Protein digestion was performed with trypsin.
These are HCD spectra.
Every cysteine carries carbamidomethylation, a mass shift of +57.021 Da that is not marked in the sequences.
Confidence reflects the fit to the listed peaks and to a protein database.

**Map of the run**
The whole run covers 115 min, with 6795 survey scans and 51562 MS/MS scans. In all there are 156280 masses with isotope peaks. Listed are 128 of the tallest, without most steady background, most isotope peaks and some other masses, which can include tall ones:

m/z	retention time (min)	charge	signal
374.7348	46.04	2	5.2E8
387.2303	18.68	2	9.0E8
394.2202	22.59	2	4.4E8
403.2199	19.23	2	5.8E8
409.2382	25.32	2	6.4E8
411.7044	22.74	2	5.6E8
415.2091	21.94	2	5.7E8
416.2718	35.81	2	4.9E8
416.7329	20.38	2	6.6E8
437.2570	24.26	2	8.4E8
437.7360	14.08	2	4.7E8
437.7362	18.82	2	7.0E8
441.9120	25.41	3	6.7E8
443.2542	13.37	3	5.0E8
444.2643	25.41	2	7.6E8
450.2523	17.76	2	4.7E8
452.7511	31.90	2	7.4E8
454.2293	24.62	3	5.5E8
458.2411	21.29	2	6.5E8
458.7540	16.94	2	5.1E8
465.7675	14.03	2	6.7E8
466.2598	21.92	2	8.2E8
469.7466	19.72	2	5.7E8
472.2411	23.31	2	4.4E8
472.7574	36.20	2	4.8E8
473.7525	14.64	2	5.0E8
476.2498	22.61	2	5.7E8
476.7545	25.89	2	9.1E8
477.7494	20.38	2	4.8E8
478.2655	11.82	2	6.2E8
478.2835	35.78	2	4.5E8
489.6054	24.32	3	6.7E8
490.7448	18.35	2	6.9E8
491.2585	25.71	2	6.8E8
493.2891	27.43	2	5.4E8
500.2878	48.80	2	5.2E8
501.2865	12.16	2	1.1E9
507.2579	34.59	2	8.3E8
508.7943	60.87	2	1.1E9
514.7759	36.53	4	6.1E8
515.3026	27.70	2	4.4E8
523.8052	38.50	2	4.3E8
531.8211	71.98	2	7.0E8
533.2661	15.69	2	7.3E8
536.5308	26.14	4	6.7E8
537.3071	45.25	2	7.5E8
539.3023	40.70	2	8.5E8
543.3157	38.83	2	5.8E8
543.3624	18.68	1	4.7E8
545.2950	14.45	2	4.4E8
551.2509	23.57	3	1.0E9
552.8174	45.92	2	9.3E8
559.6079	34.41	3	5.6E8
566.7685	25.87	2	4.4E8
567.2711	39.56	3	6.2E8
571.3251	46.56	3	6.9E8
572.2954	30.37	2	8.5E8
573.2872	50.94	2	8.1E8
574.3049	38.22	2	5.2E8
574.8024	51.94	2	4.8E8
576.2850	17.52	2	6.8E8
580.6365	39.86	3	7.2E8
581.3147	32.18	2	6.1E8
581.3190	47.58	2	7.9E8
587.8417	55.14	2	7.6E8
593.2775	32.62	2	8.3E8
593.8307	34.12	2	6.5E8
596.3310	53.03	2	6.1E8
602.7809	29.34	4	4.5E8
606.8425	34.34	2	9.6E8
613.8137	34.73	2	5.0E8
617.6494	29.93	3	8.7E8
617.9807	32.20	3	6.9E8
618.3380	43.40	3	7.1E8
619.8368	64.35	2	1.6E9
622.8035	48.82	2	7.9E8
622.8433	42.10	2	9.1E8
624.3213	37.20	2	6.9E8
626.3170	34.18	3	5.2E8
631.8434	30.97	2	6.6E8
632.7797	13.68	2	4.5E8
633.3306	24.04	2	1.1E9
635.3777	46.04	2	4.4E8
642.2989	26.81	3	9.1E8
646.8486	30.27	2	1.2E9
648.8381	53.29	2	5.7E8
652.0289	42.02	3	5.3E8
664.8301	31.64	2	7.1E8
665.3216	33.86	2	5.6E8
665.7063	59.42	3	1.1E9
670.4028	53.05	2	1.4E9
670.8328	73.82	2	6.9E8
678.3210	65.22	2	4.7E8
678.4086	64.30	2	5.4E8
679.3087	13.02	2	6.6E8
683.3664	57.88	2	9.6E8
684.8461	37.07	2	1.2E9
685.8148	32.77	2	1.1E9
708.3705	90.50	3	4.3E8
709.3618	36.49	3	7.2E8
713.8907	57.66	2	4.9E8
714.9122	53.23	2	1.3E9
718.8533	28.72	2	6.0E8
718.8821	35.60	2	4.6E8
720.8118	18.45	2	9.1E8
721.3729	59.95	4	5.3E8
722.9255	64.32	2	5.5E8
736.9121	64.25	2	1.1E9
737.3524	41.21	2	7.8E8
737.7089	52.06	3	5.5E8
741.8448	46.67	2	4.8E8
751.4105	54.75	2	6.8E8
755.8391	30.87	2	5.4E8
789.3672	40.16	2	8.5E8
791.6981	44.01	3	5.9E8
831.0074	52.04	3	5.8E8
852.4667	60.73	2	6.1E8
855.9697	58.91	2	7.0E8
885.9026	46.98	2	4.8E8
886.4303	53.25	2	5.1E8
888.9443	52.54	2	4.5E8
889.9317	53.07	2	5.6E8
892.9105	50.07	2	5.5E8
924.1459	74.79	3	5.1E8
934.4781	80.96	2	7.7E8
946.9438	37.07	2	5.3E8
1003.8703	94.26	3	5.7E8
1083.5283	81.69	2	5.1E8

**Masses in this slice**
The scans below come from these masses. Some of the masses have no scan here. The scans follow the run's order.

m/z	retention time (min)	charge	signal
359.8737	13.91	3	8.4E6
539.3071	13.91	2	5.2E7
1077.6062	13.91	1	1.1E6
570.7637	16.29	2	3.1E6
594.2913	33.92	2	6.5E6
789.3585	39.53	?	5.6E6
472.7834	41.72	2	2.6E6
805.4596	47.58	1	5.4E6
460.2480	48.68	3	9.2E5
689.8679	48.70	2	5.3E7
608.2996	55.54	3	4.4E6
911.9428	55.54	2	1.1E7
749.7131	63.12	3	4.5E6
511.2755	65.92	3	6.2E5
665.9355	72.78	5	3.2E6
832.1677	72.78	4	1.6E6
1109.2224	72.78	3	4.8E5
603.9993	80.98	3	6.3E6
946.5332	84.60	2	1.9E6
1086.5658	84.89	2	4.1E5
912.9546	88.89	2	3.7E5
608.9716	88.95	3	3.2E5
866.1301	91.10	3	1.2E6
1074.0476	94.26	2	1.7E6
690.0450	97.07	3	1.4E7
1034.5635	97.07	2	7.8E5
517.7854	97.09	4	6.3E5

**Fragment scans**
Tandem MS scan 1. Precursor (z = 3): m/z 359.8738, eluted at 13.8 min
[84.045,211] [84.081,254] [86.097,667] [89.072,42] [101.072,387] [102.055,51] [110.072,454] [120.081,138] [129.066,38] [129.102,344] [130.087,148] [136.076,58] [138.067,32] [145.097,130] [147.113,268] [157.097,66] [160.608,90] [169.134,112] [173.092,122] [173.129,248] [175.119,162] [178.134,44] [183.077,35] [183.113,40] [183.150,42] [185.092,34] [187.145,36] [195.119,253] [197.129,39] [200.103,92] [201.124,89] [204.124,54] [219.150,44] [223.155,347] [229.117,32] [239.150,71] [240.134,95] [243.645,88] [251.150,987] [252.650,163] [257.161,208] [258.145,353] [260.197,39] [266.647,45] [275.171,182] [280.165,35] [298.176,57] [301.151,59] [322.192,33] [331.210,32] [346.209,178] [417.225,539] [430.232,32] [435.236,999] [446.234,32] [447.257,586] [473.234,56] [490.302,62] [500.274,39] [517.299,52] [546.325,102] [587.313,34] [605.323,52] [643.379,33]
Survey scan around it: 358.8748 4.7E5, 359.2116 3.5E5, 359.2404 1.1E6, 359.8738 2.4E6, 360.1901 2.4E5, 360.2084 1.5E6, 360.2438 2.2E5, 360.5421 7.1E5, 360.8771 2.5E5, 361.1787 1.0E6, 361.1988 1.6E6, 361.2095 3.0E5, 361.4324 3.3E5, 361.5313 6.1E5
Peak labels: 147.113 (y1+ +K) | 546.325 (y5+) | 643.379 (y6+ +P) | 322.192 (y6++) | 251.150 (b2+ +HL) | 435.236 (b4+ +PS) | 266.647 (b5++ +P) | 129.102 (y1-H2O+) | 130.087 (y1-NH3+) | 201.124 (y4-NH3++) | 417.225 (b4-H2O+) | 223.155 (a2+) | 157.097 (internal PS-CO) | 185.092 (internal PS) | 280.165 (internal LPS-H2O) | 298.176 (internal LPS) | 84.045 (immonium Q-NH3) | 84.081 (immonium K-NH3) | 86.097 (immonium L/I) | 101.072 (immonium Q) | 110.072 (immonium H)
Match: HLPSPQLGTK
ID confidence: 90%

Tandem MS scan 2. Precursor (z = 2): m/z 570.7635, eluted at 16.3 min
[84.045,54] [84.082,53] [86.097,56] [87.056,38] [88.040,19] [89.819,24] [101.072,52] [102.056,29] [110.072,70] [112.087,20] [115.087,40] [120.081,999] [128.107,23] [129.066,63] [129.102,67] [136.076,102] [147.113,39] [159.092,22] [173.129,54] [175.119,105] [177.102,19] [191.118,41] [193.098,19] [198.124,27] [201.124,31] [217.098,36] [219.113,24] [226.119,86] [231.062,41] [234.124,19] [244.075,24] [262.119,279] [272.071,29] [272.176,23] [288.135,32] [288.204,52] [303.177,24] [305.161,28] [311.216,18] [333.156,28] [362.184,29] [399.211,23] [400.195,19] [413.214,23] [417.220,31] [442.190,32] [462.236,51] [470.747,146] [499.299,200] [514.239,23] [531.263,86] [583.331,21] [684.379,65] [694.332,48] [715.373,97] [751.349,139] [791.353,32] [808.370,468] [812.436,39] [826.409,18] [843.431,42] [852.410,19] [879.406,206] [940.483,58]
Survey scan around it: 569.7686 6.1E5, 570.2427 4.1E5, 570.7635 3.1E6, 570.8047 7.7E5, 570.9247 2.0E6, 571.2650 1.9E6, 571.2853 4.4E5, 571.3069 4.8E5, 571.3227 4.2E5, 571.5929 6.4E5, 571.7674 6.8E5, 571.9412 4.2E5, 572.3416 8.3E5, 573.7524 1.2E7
Peak labels: 175.119 (y1+ +R) | 303.177 (y2+ +Q) | 417.220 (y3+ +N) | 531.263 (y4+ +N) | 694.332 (y5+ +Y) | 751.349 (y6+ +G) | 808.370 (y7+ +G) | 879.406 (y8+ +A) | 262.119 (b3+ +GGF) | 333.156 (b4+ +A) | 399.211 (y3-H2O+) | 400.195 (y3-NH3+) | 514.239 (y4-NH3+) | 87.056 (a2+) | 234.124 (a3+) | 305.161 (a4+) | 129.066 (internal AG) | 191.118 (internal FA-CO) | 219.113 (internal FA) | 84.045 (immonium Q-NH3) | 101.072 (immonium Q) | 112.087 (immonium R-NH3) | 120.081 (immonium F) | 136.076 (immonium Y)
Match: GGFAGGYNNQR
ID confidence: 99%
Looks chimeric with: VTPQTDPNLR, charge 2, m/z 570.80; its peaks: 201.124 (b2+) | 288.204 (y2+) | 499.299 (y4+) | 715.373 (y6+) | 843.431 (y7+) | 940.483 (y8+)

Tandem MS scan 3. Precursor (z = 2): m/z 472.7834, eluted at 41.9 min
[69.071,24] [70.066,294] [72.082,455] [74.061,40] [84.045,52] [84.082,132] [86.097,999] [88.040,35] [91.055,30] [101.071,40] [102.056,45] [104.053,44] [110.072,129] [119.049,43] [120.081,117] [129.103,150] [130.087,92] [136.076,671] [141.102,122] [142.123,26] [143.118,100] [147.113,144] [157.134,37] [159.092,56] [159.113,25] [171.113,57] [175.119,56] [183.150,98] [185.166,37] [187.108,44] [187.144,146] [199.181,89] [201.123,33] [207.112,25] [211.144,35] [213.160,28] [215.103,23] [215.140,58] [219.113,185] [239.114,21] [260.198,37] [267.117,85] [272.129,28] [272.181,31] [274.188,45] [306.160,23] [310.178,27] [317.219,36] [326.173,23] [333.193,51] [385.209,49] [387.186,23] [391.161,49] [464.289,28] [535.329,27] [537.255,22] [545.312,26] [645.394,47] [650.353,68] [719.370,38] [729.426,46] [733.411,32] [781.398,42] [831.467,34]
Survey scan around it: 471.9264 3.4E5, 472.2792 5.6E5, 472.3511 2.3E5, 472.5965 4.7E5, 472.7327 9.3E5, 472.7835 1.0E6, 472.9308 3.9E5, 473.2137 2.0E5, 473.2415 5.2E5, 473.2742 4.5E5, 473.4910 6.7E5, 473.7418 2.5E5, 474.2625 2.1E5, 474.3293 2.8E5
Peak labels: 147.113 (y1+ +K) | 260.198 (y2+ +L) | 645.394 (y6+) | 831.467 (y7+ +W) | 129.103 (y1-H2O+) | 130.087 (y1-NH3+) | 272.181 (a2+) | 72.082 (immonium V) | 74.061 (immonium T) | 84.082 (immonium K-NH3) | 86.097 (immonium L/I) | 159.092 (immonium W)
Match: IWNVATLK
ID confidence: 98%

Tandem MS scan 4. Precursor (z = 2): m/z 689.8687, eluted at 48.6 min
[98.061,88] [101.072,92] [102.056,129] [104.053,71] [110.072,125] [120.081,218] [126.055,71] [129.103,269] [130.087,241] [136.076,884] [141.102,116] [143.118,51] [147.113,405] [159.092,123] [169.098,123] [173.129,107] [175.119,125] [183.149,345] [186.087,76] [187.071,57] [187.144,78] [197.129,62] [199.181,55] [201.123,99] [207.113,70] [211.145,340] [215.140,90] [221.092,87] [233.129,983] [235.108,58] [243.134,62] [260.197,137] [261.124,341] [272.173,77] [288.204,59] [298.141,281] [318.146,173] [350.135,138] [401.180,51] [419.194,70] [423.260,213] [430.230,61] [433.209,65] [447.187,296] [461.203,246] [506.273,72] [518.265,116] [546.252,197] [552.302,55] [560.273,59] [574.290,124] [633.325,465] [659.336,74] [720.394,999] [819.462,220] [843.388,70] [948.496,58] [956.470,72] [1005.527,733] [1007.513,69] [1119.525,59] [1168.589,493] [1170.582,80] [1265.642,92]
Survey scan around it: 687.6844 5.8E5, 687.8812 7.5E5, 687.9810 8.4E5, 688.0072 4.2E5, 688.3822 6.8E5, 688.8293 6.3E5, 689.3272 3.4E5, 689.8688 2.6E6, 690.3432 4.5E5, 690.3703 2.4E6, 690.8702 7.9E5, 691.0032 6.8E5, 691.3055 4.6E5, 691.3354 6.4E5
Peak labels: 147.113 (y1+ +K) | 260.197 (y2+ +L) | 423.260 (y3+ +Y) | 552.302 (y4+ +E) | 720.394 (y6+ +PA) | 819.462 (y7+ +V) | 948.496 (y8+ +E) | 1005.527 (y9+ +G) | 1168.589 (y10+ +Y) | 1265.642 (y11+ +P) | 633.325 (y11++) | 211.145 (b2+ +IP) | 560.273 (b5+ +YGE) | 659.336 (b6+ +V) | 956.470 (b9+ +PAE) | 129.103 (y1-H2O+) | 130.087 (y1-NH3+) | 183.149 (a2+) | 141.102 (internal PA-CO) | 169.098 (internal PA) | 187.071 (internal GE) | 197.129 (internal VP) | 221.092 (internal YG) | 233.129 (internal PY-CO) | 261.124 (internal PY) | 298.141 (internal PAE) | 318.146 (internal PYG) | 350.135 (internal YGE) | 447.187 (internal PYGE) | 461.203 (internal PAEY) | 546.252 (internal PYGEV) | 574.290 (internal PAEYL) | 102.056 (immonium E) | 136.076 (immonium Y)
Match: IPYGEVPAEYLK
ID confidence: 99%

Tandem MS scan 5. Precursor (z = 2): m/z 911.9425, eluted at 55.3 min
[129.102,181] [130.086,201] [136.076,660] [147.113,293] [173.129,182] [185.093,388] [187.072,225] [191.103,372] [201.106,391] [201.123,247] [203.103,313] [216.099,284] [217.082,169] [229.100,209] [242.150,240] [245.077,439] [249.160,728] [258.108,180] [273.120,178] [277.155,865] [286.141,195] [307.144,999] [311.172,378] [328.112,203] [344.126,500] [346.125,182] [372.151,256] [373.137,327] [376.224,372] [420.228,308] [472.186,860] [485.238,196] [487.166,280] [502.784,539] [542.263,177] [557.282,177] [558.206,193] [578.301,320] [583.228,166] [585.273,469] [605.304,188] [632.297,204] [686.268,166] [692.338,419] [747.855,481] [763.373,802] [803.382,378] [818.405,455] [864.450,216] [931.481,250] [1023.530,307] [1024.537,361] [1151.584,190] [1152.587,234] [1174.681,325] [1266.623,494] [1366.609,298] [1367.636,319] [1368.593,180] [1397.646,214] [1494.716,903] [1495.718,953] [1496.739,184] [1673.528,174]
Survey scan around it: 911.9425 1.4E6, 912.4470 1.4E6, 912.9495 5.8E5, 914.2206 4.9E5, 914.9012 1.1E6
Peak labels: 147.113 (y1+ +K) | 307.144 (y2+ +C) | 420.228 (y3+ +I) | 578.301 (y5+ +SA) | 692.338 (y6+ +N) | 763.373 (y7+ +A) | 1023.530 (y9+ +IF) | 1151.584 (y10+ +Q) | 1266.623 (y11+ +D) | 1397.646 (y12+ +M) | 1494.716 (y13+ +P) | 747.855 (y13++) | 201.123 (b2+ +IS) | 557.282 (b5+ +QPM) | 129.102 (y1-H2O+) | 130.086 (y1-NH3+) | 803.382 (y14-NH3++) | 311.172 (b3-H2O+) | 173.129 (a2+) | 273.120 (internal ANS) | 344.126 (internal PMD) | 472.186 (internal QPMD) | 585.273 (internal PMDQI) | 1024.537 (y9+ M+1) | 1152.587 (y10+ M+1) | 1495.718 (y13+ M+1)
Match: ISQPMDQIFANSAICK
ID confidence: 90%

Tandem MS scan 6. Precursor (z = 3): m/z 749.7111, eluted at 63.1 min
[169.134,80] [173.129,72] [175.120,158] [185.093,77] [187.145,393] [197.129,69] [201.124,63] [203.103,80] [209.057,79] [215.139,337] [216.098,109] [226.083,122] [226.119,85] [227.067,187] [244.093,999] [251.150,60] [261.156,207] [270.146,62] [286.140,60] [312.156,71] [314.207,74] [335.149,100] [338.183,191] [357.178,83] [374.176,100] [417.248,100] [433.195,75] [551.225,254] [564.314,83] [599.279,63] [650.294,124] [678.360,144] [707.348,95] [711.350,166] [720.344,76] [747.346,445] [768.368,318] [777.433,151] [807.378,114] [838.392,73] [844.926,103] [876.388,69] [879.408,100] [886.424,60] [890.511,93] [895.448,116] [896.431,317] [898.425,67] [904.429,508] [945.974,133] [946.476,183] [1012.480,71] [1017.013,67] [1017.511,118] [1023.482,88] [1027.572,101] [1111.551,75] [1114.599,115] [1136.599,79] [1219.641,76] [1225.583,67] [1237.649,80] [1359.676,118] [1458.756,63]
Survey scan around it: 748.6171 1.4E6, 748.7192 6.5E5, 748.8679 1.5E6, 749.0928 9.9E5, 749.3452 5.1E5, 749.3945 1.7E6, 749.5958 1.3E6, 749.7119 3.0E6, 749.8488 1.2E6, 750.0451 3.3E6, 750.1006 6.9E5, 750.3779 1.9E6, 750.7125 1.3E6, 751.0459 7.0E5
Peak labels: 261.156 (y2+ +NK) | 417.248 (y4+ +GV) | 564.314 (y5+ +F) | 678.360 (y6+ +N) | 777.433 (y7+ +V) | 890.511 (y8+ +I) | 1027.572 (y9+ +H) | 1114.599 (y10+ +S) | 1359.676 (y12+ +NM) | 1458.756 (y13+ +V) | 844.926 (y15++ +TE) | 895.448 (y16++ +T) | 945.974 (y17++ +T) | 244.093 (b2+ +DQ) | 357.178 (b3+ +I) | 226.083 (b2-H2O+) | 227.067 (b2-NH3+) | 216.098 (a2+) | 338.183 (internal SHI) | 433.195 (internal TTTE) | 946.476 (y17++ M+1)
Match: DQITTTEVNMSHIVNFGVNK
ID confidence: 99%

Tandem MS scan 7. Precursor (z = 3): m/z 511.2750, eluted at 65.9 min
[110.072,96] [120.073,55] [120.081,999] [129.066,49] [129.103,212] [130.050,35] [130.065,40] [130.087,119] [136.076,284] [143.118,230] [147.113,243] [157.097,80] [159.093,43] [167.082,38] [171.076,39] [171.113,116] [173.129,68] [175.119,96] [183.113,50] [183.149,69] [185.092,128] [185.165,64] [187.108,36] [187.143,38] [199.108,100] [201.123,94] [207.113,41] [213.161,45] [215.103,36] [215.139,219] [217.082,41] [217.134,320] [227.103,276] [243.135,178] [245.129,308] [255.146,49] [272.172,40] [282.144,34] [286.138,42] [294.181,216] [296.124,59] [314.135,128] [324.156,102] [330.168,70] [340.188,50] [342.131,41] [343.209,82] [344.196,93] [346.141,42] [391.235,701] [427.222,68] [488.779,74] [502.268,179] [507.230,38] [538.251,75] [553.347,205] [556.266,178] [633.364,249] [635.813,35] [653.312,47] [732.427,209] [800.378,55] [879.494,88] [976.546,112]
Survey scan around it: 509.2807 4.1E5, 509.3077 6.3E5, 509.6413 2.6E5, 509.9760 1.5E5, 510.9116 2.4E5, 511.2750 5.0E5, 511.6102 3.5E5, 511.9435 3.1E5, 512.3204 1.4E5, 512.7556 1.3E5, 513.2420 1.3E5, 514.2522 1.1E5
Peak labels: 147.113 (y1+ +K) | 294.181 (y2+ +F) | 391.235 (y3+ +P) | 633.364 (y5+ +LE) | 732.427 (y6+ +V) | 879.494 (y7+ +F) | 976.546 (y8+ +P) | 488.779 (y8++) | 243.135 (b2+ +LE) | 330.168 (b3+ +S) | 427.222 (b4+ +P) | 556.266 (b5+ +E) | 653.312 (b6+ +P) | 800.378 (b7+ +F) | 129.103 (y1-H2O+) | 130.087 (y1-NH3+) | 502.268 (y4-H2O+) | 538.251 (b5-H2O+) | 215.139 (a2+) | 157.097 (internal SP-CO) | 167.082 (internal SP-H2O) | 185.092 (internal SP) | 185.165 (internal VL-CO) | 199.108 (internal PE-CO) | 213.161 (internal VL) | 217.082 (internal ES) | 217.134 (internal PF-CO) | 227.103 (internal PE) | 245.129 (internal PF) | 296.124 (internal ESP-H2O) | 314.135 (internal ESP) | 324.156 (internal PEP) | 340.188 (internal LEP) | 344.196 (internal PFV) | 120.081 (immonium F)
Match: LESPEPFVLEPFK
ID confidence: 99%

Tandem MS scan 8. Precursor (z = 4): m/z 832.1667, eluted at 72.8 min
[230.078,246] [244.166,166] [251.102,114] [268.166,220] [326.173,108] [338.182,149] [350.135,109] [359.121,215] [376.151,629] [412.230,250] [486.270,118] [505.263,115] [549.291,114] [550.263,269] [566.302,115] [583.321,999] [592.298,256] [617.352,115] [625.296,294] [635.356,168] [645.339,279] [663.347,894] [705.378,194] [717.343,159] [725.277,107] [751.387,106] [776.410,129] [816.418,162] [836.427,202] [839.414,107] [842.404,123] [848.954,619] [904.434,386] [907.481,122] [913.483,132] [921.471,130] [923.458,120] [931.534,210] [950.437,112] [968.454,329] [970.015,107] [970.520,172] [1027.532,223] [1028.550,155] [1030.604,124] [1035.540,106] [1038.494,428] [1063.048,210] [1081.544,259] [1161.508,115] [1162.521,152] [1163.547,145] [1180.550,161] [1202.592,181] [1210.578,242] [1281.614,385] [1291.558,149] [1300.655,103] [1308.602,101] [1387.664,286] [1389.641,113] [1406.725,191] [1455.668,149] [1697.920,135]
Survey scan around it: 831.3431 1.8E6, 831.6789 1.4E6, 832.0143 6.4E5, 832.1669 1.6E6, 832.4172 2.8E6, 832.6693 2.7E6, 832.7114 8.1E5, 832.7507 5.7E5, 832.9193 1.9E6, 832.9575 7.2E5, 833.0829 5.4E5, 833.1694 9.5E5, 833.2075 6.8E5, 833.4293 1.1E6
Peak labels: 412.230 (y3+ +HQK) | 549.291 (y4+ +H) | 921.471 (y7+ +MQL) | 1300.655 (y10+ +HEI) | 848.954 (y14++) | 566.302 (y14+++) | 913.483 (y15++ +E) | 970.015 (y16++ +L) | 1027.532 (y17++ +D) | 1063.048 (y18++ +A) | 338.182 (b3+ +HSL) | 550.263 (b5+ +PD) | 663.347 (b6+ +L) | 923.458 (b8+ +PY) | 1038.494 (b9+ +D) | 904.434 (y7-NH3+) | 645.339 (b6-H2O+) | 635.356 (a6+) | 326.173 (internal LPD) | 350.135 (internal DYA) | 376.151 (internal PYD) | 725.277 (internal PYDYAD) | 970.520 (y16++ M+1)
Match: HSLPDLPYDYADLEPVISHEIMQLHHQK
ID confidence: 99%

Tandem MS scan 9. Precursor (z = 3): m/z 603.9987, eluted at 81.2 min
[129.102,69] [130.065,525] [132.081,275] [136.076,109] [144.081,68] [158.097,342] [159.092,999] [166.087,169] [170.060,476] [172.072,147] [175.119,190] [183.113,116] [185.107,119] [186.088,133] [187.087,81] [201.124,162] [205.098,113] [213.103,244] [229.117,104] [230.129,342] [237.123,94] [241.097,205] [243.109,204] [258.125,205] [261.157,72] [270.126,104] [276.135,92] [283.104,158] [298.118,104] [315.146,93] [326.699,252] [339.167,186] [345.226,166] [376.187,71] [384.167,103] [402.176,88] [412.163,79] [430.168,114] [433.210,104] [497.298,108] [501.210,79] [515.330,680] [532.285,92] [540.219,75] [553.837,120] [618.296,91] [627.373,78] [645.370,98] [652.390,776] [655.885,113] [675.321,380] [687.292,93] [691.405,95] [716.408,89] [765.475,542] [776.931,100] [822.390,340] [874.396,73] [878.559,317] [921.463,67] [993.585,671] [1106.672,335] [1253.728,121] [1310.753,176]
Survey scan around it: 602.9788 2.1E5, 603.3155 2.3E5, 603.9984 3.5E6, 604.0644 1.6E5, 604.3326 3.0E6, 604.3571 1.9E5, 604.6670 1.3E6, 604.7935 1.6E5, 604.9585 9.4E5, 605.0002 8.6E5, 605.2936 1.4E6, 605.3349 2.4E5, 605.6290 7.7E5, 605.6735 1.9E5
Peak labels: 175.119 (y1+ +R) | 345.226 (y3+ +GL) | 515.330 (y5+ +GI) | 652.390 (y6+ +H) | 326.699 (y6++) | 765.475 (y7+ +L) | 878.559 (y8+ +I) | 993.585 (y9+ +D) | 497.298 (y9++) | 1106.672 (y10+ +I) | 553.837 (y10++) | 1253.728 (y11+ +F) | 627.373 (y11++) | 1310.753 (y12+ +G) | 655.885 (y12++) | 691.405 (y13++ +A) | 776.931 (y15++ +GN) | 258.125 (b2+ +WA) | 315.146 (b3+ +G) | 412.163 (b4-NH3+) | 540.219 (b6-NH3+) | 687.292 (b7-NH3+) | 230.129 (a2+) | 172.072 (internal GN) | 186.088 (internal NA) | 205.098 (internal GF) | 243.109 (internal AGN) | 276.135 (internal AGF) | 376.187 (internal FID) | 433.210 (internal GFID) | 159.092 (immonium W)
Match: WAGNAGFIDILHGIGLR
ID confidence: 99%
Looks chimeric with: EVQASFETVFGGNWNK, charge 3, m/z 604.96; its peaks: 229.117 (b2+) | 261.157 (y2+) | 618.296 (y5+) | 675.321 (y6+) | 822.390 (y7+) | 921.463 (y8+)

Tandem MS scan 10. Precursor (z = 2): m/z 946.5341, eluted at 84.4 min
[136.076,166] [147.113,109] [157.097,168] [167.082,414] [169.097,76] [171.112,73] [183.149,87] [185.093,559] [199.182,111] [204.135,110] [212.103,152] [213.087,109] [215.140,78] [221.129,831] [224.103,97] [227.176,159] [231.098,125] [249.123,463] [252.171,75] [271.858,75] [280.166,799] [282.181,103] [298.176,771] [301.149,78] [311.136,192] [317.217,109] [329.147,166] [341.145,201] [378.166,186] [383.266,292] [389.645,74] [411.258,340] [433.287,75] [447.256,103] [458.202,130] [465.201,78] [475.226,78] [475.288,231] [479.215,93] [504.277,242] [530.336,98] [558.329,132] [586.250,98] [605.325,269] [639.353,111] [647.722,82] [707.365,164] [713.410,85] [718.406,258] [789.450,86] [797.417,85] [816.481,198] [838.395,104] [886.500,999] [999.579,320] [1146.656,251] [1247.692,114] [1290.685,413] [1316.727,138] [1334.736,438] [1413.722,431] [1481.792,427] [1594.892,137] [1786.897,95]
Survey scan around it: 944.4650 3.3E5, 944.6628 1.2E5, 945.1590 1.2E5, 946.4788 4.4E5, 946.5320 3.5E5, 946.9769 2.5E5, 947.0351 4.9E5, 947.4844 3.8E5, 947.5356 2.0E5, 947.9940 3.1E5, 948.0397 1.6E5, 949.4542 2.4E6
Peak labels: 147.113 (y1+ +K) | 447.256 (y4+ +AQT) | 504.277 (y5+ +G) | 605.325 (y6+ +T) | 718.406 (y7+ +L) | 789.450 (y8+ +A) | 886.500 (y9+ +P) | 999.579 (y10+ +L) | 1146.656 (y11+ +F) | 1247.692 (y12+ +T) | 1334.736 (y13+ +S) | 1481.792 (y14+ +F) | 1594.892 (y15+ +I) | 185.093 (b2+ +PS) | 298.176 (b3+ +L) | 411.258 (b4+ +I) | 558.329 (b5+ +F) | 1316.727 (y13-H2O+) | 167.082 (b2-H2O+) | 280.166 (b3-H2O+) | 157.097 (a2+) | 383.266 (a4+) | 530.336 (a5+) | 169.097 (internal PA) | 199.182 (internal LI-CO) | 215.140 (internal LT) | 221.129 (internal TF-CO) | 227.176 (internal LI) | 249.123 (internal TF) | 282.181 (internal LPA) | 301.149 (internal AQT)
Match: PSLIFSTFLPALTGAQTK
ID confidence: 99%

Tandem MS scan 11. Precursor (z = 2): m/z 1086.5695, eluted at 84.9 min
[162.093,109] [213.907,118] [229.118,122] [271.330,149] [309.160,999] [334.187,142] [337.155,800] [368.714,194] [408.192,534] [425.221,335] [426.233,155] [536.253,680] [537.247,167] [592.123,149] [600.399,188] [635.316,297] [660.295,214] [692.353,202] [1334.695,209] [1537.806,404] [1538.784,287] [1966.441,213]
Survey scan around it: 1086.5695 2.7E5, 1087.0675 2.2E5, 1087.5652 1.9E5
Peak labels: 600.399 (y5+) | 1537.806 (y13+) | 337.155 (b2+ +(+26)-YF) | 408.192 (b3+ +A) | 536.253 (b4+ +Q) | 635.316 (b5+ +V) | 692.353 (b6+ +G) | 162.093 (a1+) | 309.160 (a2+)
Match: (+26)-YFAQVGFSQQNFEQVILK
ID confidence: 40%

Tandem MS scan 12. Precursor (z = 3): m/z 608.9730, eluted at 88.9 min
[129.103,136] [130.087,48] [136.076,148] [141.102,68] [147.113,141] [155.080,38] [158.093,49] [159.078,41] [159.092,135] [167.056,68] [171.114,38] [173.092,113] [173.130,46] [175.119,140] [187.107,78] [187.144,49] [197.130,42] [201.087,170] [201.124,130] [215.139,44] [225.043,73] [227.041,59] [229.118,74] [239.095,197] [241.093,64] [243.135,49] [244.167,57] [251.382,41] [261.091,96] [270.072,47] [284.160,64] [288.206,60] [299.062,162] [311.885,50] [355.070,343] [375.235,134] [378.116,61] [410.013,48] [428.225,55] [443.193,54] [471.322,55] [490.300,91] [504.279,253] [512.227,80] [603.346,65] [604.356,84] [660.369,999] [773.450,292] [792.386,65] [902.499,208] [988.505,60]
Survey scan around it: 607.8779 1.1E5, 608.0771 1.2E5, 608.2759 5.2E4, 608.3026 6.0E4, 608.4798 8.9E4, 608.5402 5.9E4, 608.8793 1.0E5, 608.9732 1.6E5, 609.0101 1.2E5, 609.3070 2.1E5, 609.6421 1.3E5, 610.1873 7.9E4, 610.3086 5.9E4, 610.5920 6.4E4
Peak labels: 175.119 (y1+ +R) | 288.206 (y2+ +L) | 375.235 (y3+ +S) | 504.279 (y4+ +E) | 603.346 (y5+ +V) | 660.369 (y6+ +G) | 773.450 (y7+ +I) | 902.499 (y8+ +E) | 201.124 (b2+ +LS) | 158.093 (y1-NH3+) | 284.160 (b3-H2O+) | 173.130 (a2+) | 171.114 (internal IG) | 187.144 (internal TI-CO) | 197.130 (internal TI-H2O) | 215.139 (internal TI) | 229.118 (internal ID) | 243.135 (internal EI) | 261.091 (internal ME) | 378.116 (internal DMM)
Match: LSTIDMMMEIGVESLR
ID confidence: 99%

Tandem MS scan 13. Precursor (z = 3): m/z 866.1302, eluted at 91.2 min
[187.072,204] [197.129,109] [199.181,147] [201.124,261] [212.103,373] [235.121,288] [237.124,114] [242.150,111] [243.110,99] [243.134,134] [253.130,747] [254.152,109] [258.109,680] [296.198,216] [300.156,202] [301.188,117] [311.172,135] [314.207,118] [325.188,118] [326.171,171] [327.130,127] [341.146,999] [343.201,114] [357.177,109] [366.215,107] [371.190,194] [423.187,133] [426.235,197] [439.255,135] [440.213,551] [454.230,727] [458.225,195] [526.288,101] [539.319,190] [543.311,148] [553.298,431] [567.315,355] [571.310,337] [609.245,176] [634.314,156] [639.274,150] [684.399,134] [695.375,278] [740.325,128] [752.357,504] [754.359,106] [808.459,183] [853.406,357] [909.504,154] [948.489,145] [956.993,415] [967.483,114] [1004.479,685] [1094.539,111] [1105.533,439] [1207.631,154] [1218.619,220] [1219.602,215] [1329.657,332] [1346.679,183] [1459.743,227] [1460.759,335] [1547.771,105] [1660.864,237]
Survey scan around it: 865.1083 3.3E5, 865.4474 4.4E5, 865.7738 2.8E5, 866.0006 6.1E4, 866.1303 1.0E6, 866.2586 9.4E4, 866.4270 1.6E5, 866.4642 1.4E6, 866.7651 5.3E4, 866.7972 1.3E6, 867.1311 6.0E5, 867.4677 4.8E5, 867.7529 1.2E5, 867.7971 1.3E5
Peak labels: 253.130 (y2+ +PH) | 366.215 (y3+ +L) | 634.314 (y5+ +HM) | 1004.479 (y8+ +PCL) | 1105.533 (y9+ +T) | 1218.619 (y10+ +L) | 1346.679 (y11+ +Q) | 1459.743 (y12+ +L) | 956.993 (y16++) | 258.109 (b3+ +AGE) | 371.190 (b4+ +L) | 458.225 (b5+ +S) | 571.310 (b6+ +L) | 684.399 (b7+ +I) | 235.121 (y2-H2O+) | 1329.657 (y11-NH3+) | 948.489 (y16-NH3++) | 440.213 (b5-H2O+) | 553.298 (b6-H2O+) | 343.201 (a4+) | 543.311 (a6+) | 296.198 (internal LSL-H2O) | 300.156 (internal GEL) | 314.207 (internal LSL) | 325.188 (internal IPN) | 341.146 (internal PNE) | 357.177 (internal NEI) | 454.230 (internal IPNE) | 567.315 (internal PNEIL) | 639.274 (internal PCLHM) | 695.375 (internal PNEILQ) | 752.357 (internal PCLHML)
Match: AGELSLIPNEILQLTPCLHMLPH
ID confidence: 99%

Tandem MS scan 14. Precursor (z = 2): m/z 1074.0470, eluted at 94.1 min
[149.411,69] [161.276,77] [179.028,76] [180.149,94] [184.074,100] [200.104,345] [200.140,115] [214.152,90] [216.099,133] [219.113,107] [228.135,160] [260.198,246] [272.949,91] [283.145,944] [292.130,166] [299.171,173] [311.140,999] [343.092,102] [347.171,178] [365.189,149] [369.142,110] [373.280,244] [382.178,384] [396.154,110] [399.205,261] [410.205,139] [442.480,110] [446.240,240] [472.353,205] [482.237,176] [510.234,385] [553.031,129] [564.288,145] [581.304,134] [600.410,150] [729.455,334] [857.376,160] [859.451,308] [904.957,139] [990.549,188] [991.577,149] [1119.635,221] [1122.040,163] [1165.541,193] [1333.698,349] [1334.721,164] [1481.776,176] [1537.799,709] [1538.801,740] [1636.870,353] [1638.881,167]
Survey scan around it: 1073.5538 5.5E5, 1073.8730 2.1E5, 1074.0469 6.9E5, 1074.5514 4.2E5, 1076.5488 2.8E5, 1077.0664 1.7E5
Peak labels: 260.198 (y2+ +LK) | 373.280 (y3+ +I) | 472.353 (y4+ +V) | 600.410 (y5+ +Q) | 729.455 (y6+ +E) | 990.549 (y8+ +NF) | 1334.721 (y11+ +SQQ(deam)) | 1481.776 (y12+ +F) | 1538.801 (y13+ +G) | 311.140 (b2+ +YF) | 382.178 (b3+ +A) | 510.234 (b4+ +Q) | 283.145 (a2+) | 200.104 (internal AQ) | 200.140 (internal QV-CO) | 216.099 (internal SQ) | 219.113 (internal FA) | 228.135 (internal QV) | 292.130 (internal GFS) | 299.171 (internal AQV) | 347.171 (internal FAQ) | 446.240 (internal FAQV)
Match: YFAQVGFSQQ(deam)NFEQVILK
ID confidence: 45%
Other possibilities: YFAQVGFSQ(deam)QNFEQVILK (30%); YFAQVGFSQQNFEQVILK as its M+1 isotope (10%); YFAQVGFSQQN(deam)FEQVILK (10%)

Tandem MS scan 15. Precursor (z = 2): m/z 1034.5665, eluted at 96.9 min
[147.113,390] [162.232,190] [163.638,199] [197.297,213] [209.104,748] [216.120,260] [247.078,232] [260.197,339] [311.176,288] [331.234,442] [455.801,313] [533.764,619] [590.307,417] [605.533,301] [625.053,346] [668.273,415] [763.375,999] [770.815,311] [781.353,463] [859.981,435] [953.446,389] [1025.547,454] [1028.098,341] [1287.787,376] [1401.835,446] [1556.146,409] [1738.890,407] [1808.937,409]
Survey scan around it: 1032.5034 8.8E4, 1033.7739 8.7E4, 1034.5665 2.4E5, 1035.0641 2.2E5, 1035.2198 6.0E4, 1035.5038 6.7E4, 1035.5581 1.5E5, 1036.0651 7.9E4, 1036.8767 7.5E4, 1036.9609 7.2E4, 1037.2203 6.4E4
Peak labels: 147.113 (y1+ +K) | 260.197 (y2+ +I) | 331.234 (y3+ +A) | 1287.787 (y12+) | 209.104 (b2+ +HA) | 668.273 (b7+) | 781.353 (b8+ +L) | 953.446 (b10+ +TA) | 533.764 (b11++ +L) | 590.307 (b12++ +L) | 763.375 (b15++ +TNM) | 1808.937 (b18+ +LVA) | 1025.547 (parent-H2O++)
Match: HADASGELTALLTNMLVAIK
ID confidence: 99%

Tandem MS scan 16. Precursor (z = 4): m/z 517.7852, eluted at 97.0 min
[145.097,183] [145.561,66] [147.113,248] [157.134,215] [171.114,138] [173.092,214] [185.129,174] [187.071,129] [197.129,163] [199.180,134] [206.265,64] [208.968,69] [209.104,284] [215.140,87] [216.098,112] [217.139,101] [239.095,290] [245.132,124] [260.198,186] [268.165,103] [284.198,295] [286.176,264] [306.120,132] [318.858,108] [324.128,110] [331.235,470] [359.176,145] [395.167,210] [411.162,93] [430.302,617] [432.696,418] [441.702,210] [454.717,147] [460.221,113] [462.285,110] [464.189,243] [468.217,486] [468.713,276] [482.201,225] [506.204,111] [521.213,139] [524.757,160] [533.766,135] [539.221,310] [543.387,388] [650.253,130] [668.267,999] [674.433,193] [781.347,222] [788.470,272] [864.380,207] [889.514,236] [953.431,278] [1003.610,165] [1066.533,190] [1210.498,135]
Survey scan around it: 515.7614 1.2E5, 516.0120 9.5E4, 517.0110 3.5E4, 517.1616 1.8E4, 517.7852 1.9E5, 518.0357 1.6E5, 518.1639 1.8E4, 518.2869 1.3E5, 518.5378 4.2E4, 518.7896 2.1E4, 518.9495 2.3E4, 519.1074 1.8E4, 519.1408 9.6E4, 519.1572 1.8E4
Same neutral mass as scan 15, at another charge and at about the same time. Shared peaks include that scan's b2+, b7+, b8+, b10+, b11++, y1+, y2+ and y3+.
Peak labels: 147.113 (y1+ +K) | 260.198 (y2+ +I) | 331.235 (y3+ +A) | 430.302 (y4+ +V) | 543.387 (y5+ +L) | 674.433 (y6+ +M) | 788.470 (y7+ +N) | 889.514 (y8+ +T) | 209.104 (b2+ +HA) | 324.128 (b3+ +D) | 395.167 (b4+ +A) | 482.201 (b5+ +S) | 539.221 (b6+ +G) | 668.267 (b7+ +E) | 781.347 (b8+ +L) | 441.702 (b9++ +T) | 953.431 (b10+ +A) | 1066.533 (b11+ +L) | 533.766 (b11++) | 306.120 (b3-H2O+) | 464.189 (b5-H2O+) | 521.213 (b6-H2O+) | 650.253 (b7-H2O+) | 864.380 (b9-H2O+) | 432.696 (b9-H2O++) | 468.217 (b10-H2O++) | 524.757 (b11-H2O++) | 145.097 (internal TA-CO) | 157.134 (internal AL-CO) | 171.114 (internal VA) | 173.092 (internal TA) | 185.129 (internal AL) | 187.071 (internal AD) | 197.129 (internal LT-H2O) | 215.140 (internal LT) | 216.098 (internal TN) | 217.139 (internal ML-CO) | 245.132 (internal ML) | 268.165 (internal LTA-H2O) | 284.198 (internal LVA) | 286.176 (internal LTA) | 359.176 (internal NML) | 460.221 (internal LTNM)
Match: HADASGELTALLTNMLVAIK
ID confidence: 99%

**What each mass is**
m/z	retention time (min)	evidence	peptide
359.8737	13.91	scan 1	HLPSPQLGTK
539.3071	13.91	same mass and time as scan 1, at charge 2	HLPSPQLGTK
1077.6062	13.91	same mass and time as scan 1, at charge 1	HLPSPQLGTK
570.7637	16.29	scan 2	GGFAGGYNNQR
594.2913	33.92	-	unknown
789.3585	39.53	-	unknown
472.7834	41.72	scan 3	IWNVATLK
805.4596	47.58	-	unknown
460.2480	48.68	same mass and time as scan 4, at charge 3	IPYGEVPAEYLK
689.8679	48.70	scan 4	IPYGEVPAEYLK
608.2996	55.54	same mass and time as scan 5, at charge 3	ISQPMDQIFANSAICK
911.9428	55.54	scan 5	ISQPMDQIFANSAICK
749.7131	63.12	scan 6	DQITTTEVNMSHIVNFGVNK
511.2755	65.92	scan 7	LESPEPFVLEPFK
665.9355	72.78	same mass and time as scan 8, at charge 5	HSLPDLPYDYADLEPVISHEIMQLHHQK
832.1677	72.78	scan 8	HSLPDLPYDYADLEPVISHEIMQLHHQK
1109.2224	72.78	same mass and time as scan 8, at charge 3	HSLPDLPYDYADLEPVISHEIMQLHHQK
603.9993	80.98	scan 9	WAGNAGFIDILHGIGLR
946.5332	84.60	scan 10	PSLIFSTFLPALTGAQTK
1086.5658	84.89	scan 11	(+26)-YFAQVGFSQQNFEQVILK (only a guess)
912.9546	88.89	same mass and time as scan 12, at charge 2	LSTIDMMMEIGVESLR
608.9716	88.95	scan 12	LSTIDMMMEIGVESLR
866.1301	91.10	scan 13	AGELSLIPNEILQLTPCLHMLPH
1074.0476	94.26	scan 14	YFAQVGFSQQ(deam)NFEQVILK (modification uncertain)
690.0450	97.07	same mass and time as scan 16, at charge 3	HADASGELTALLTNMLVAIK
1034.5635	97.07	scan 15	HADASGELTALLTNMLVAIK
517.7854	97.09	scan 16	HADASGELTALLTNMLVAIK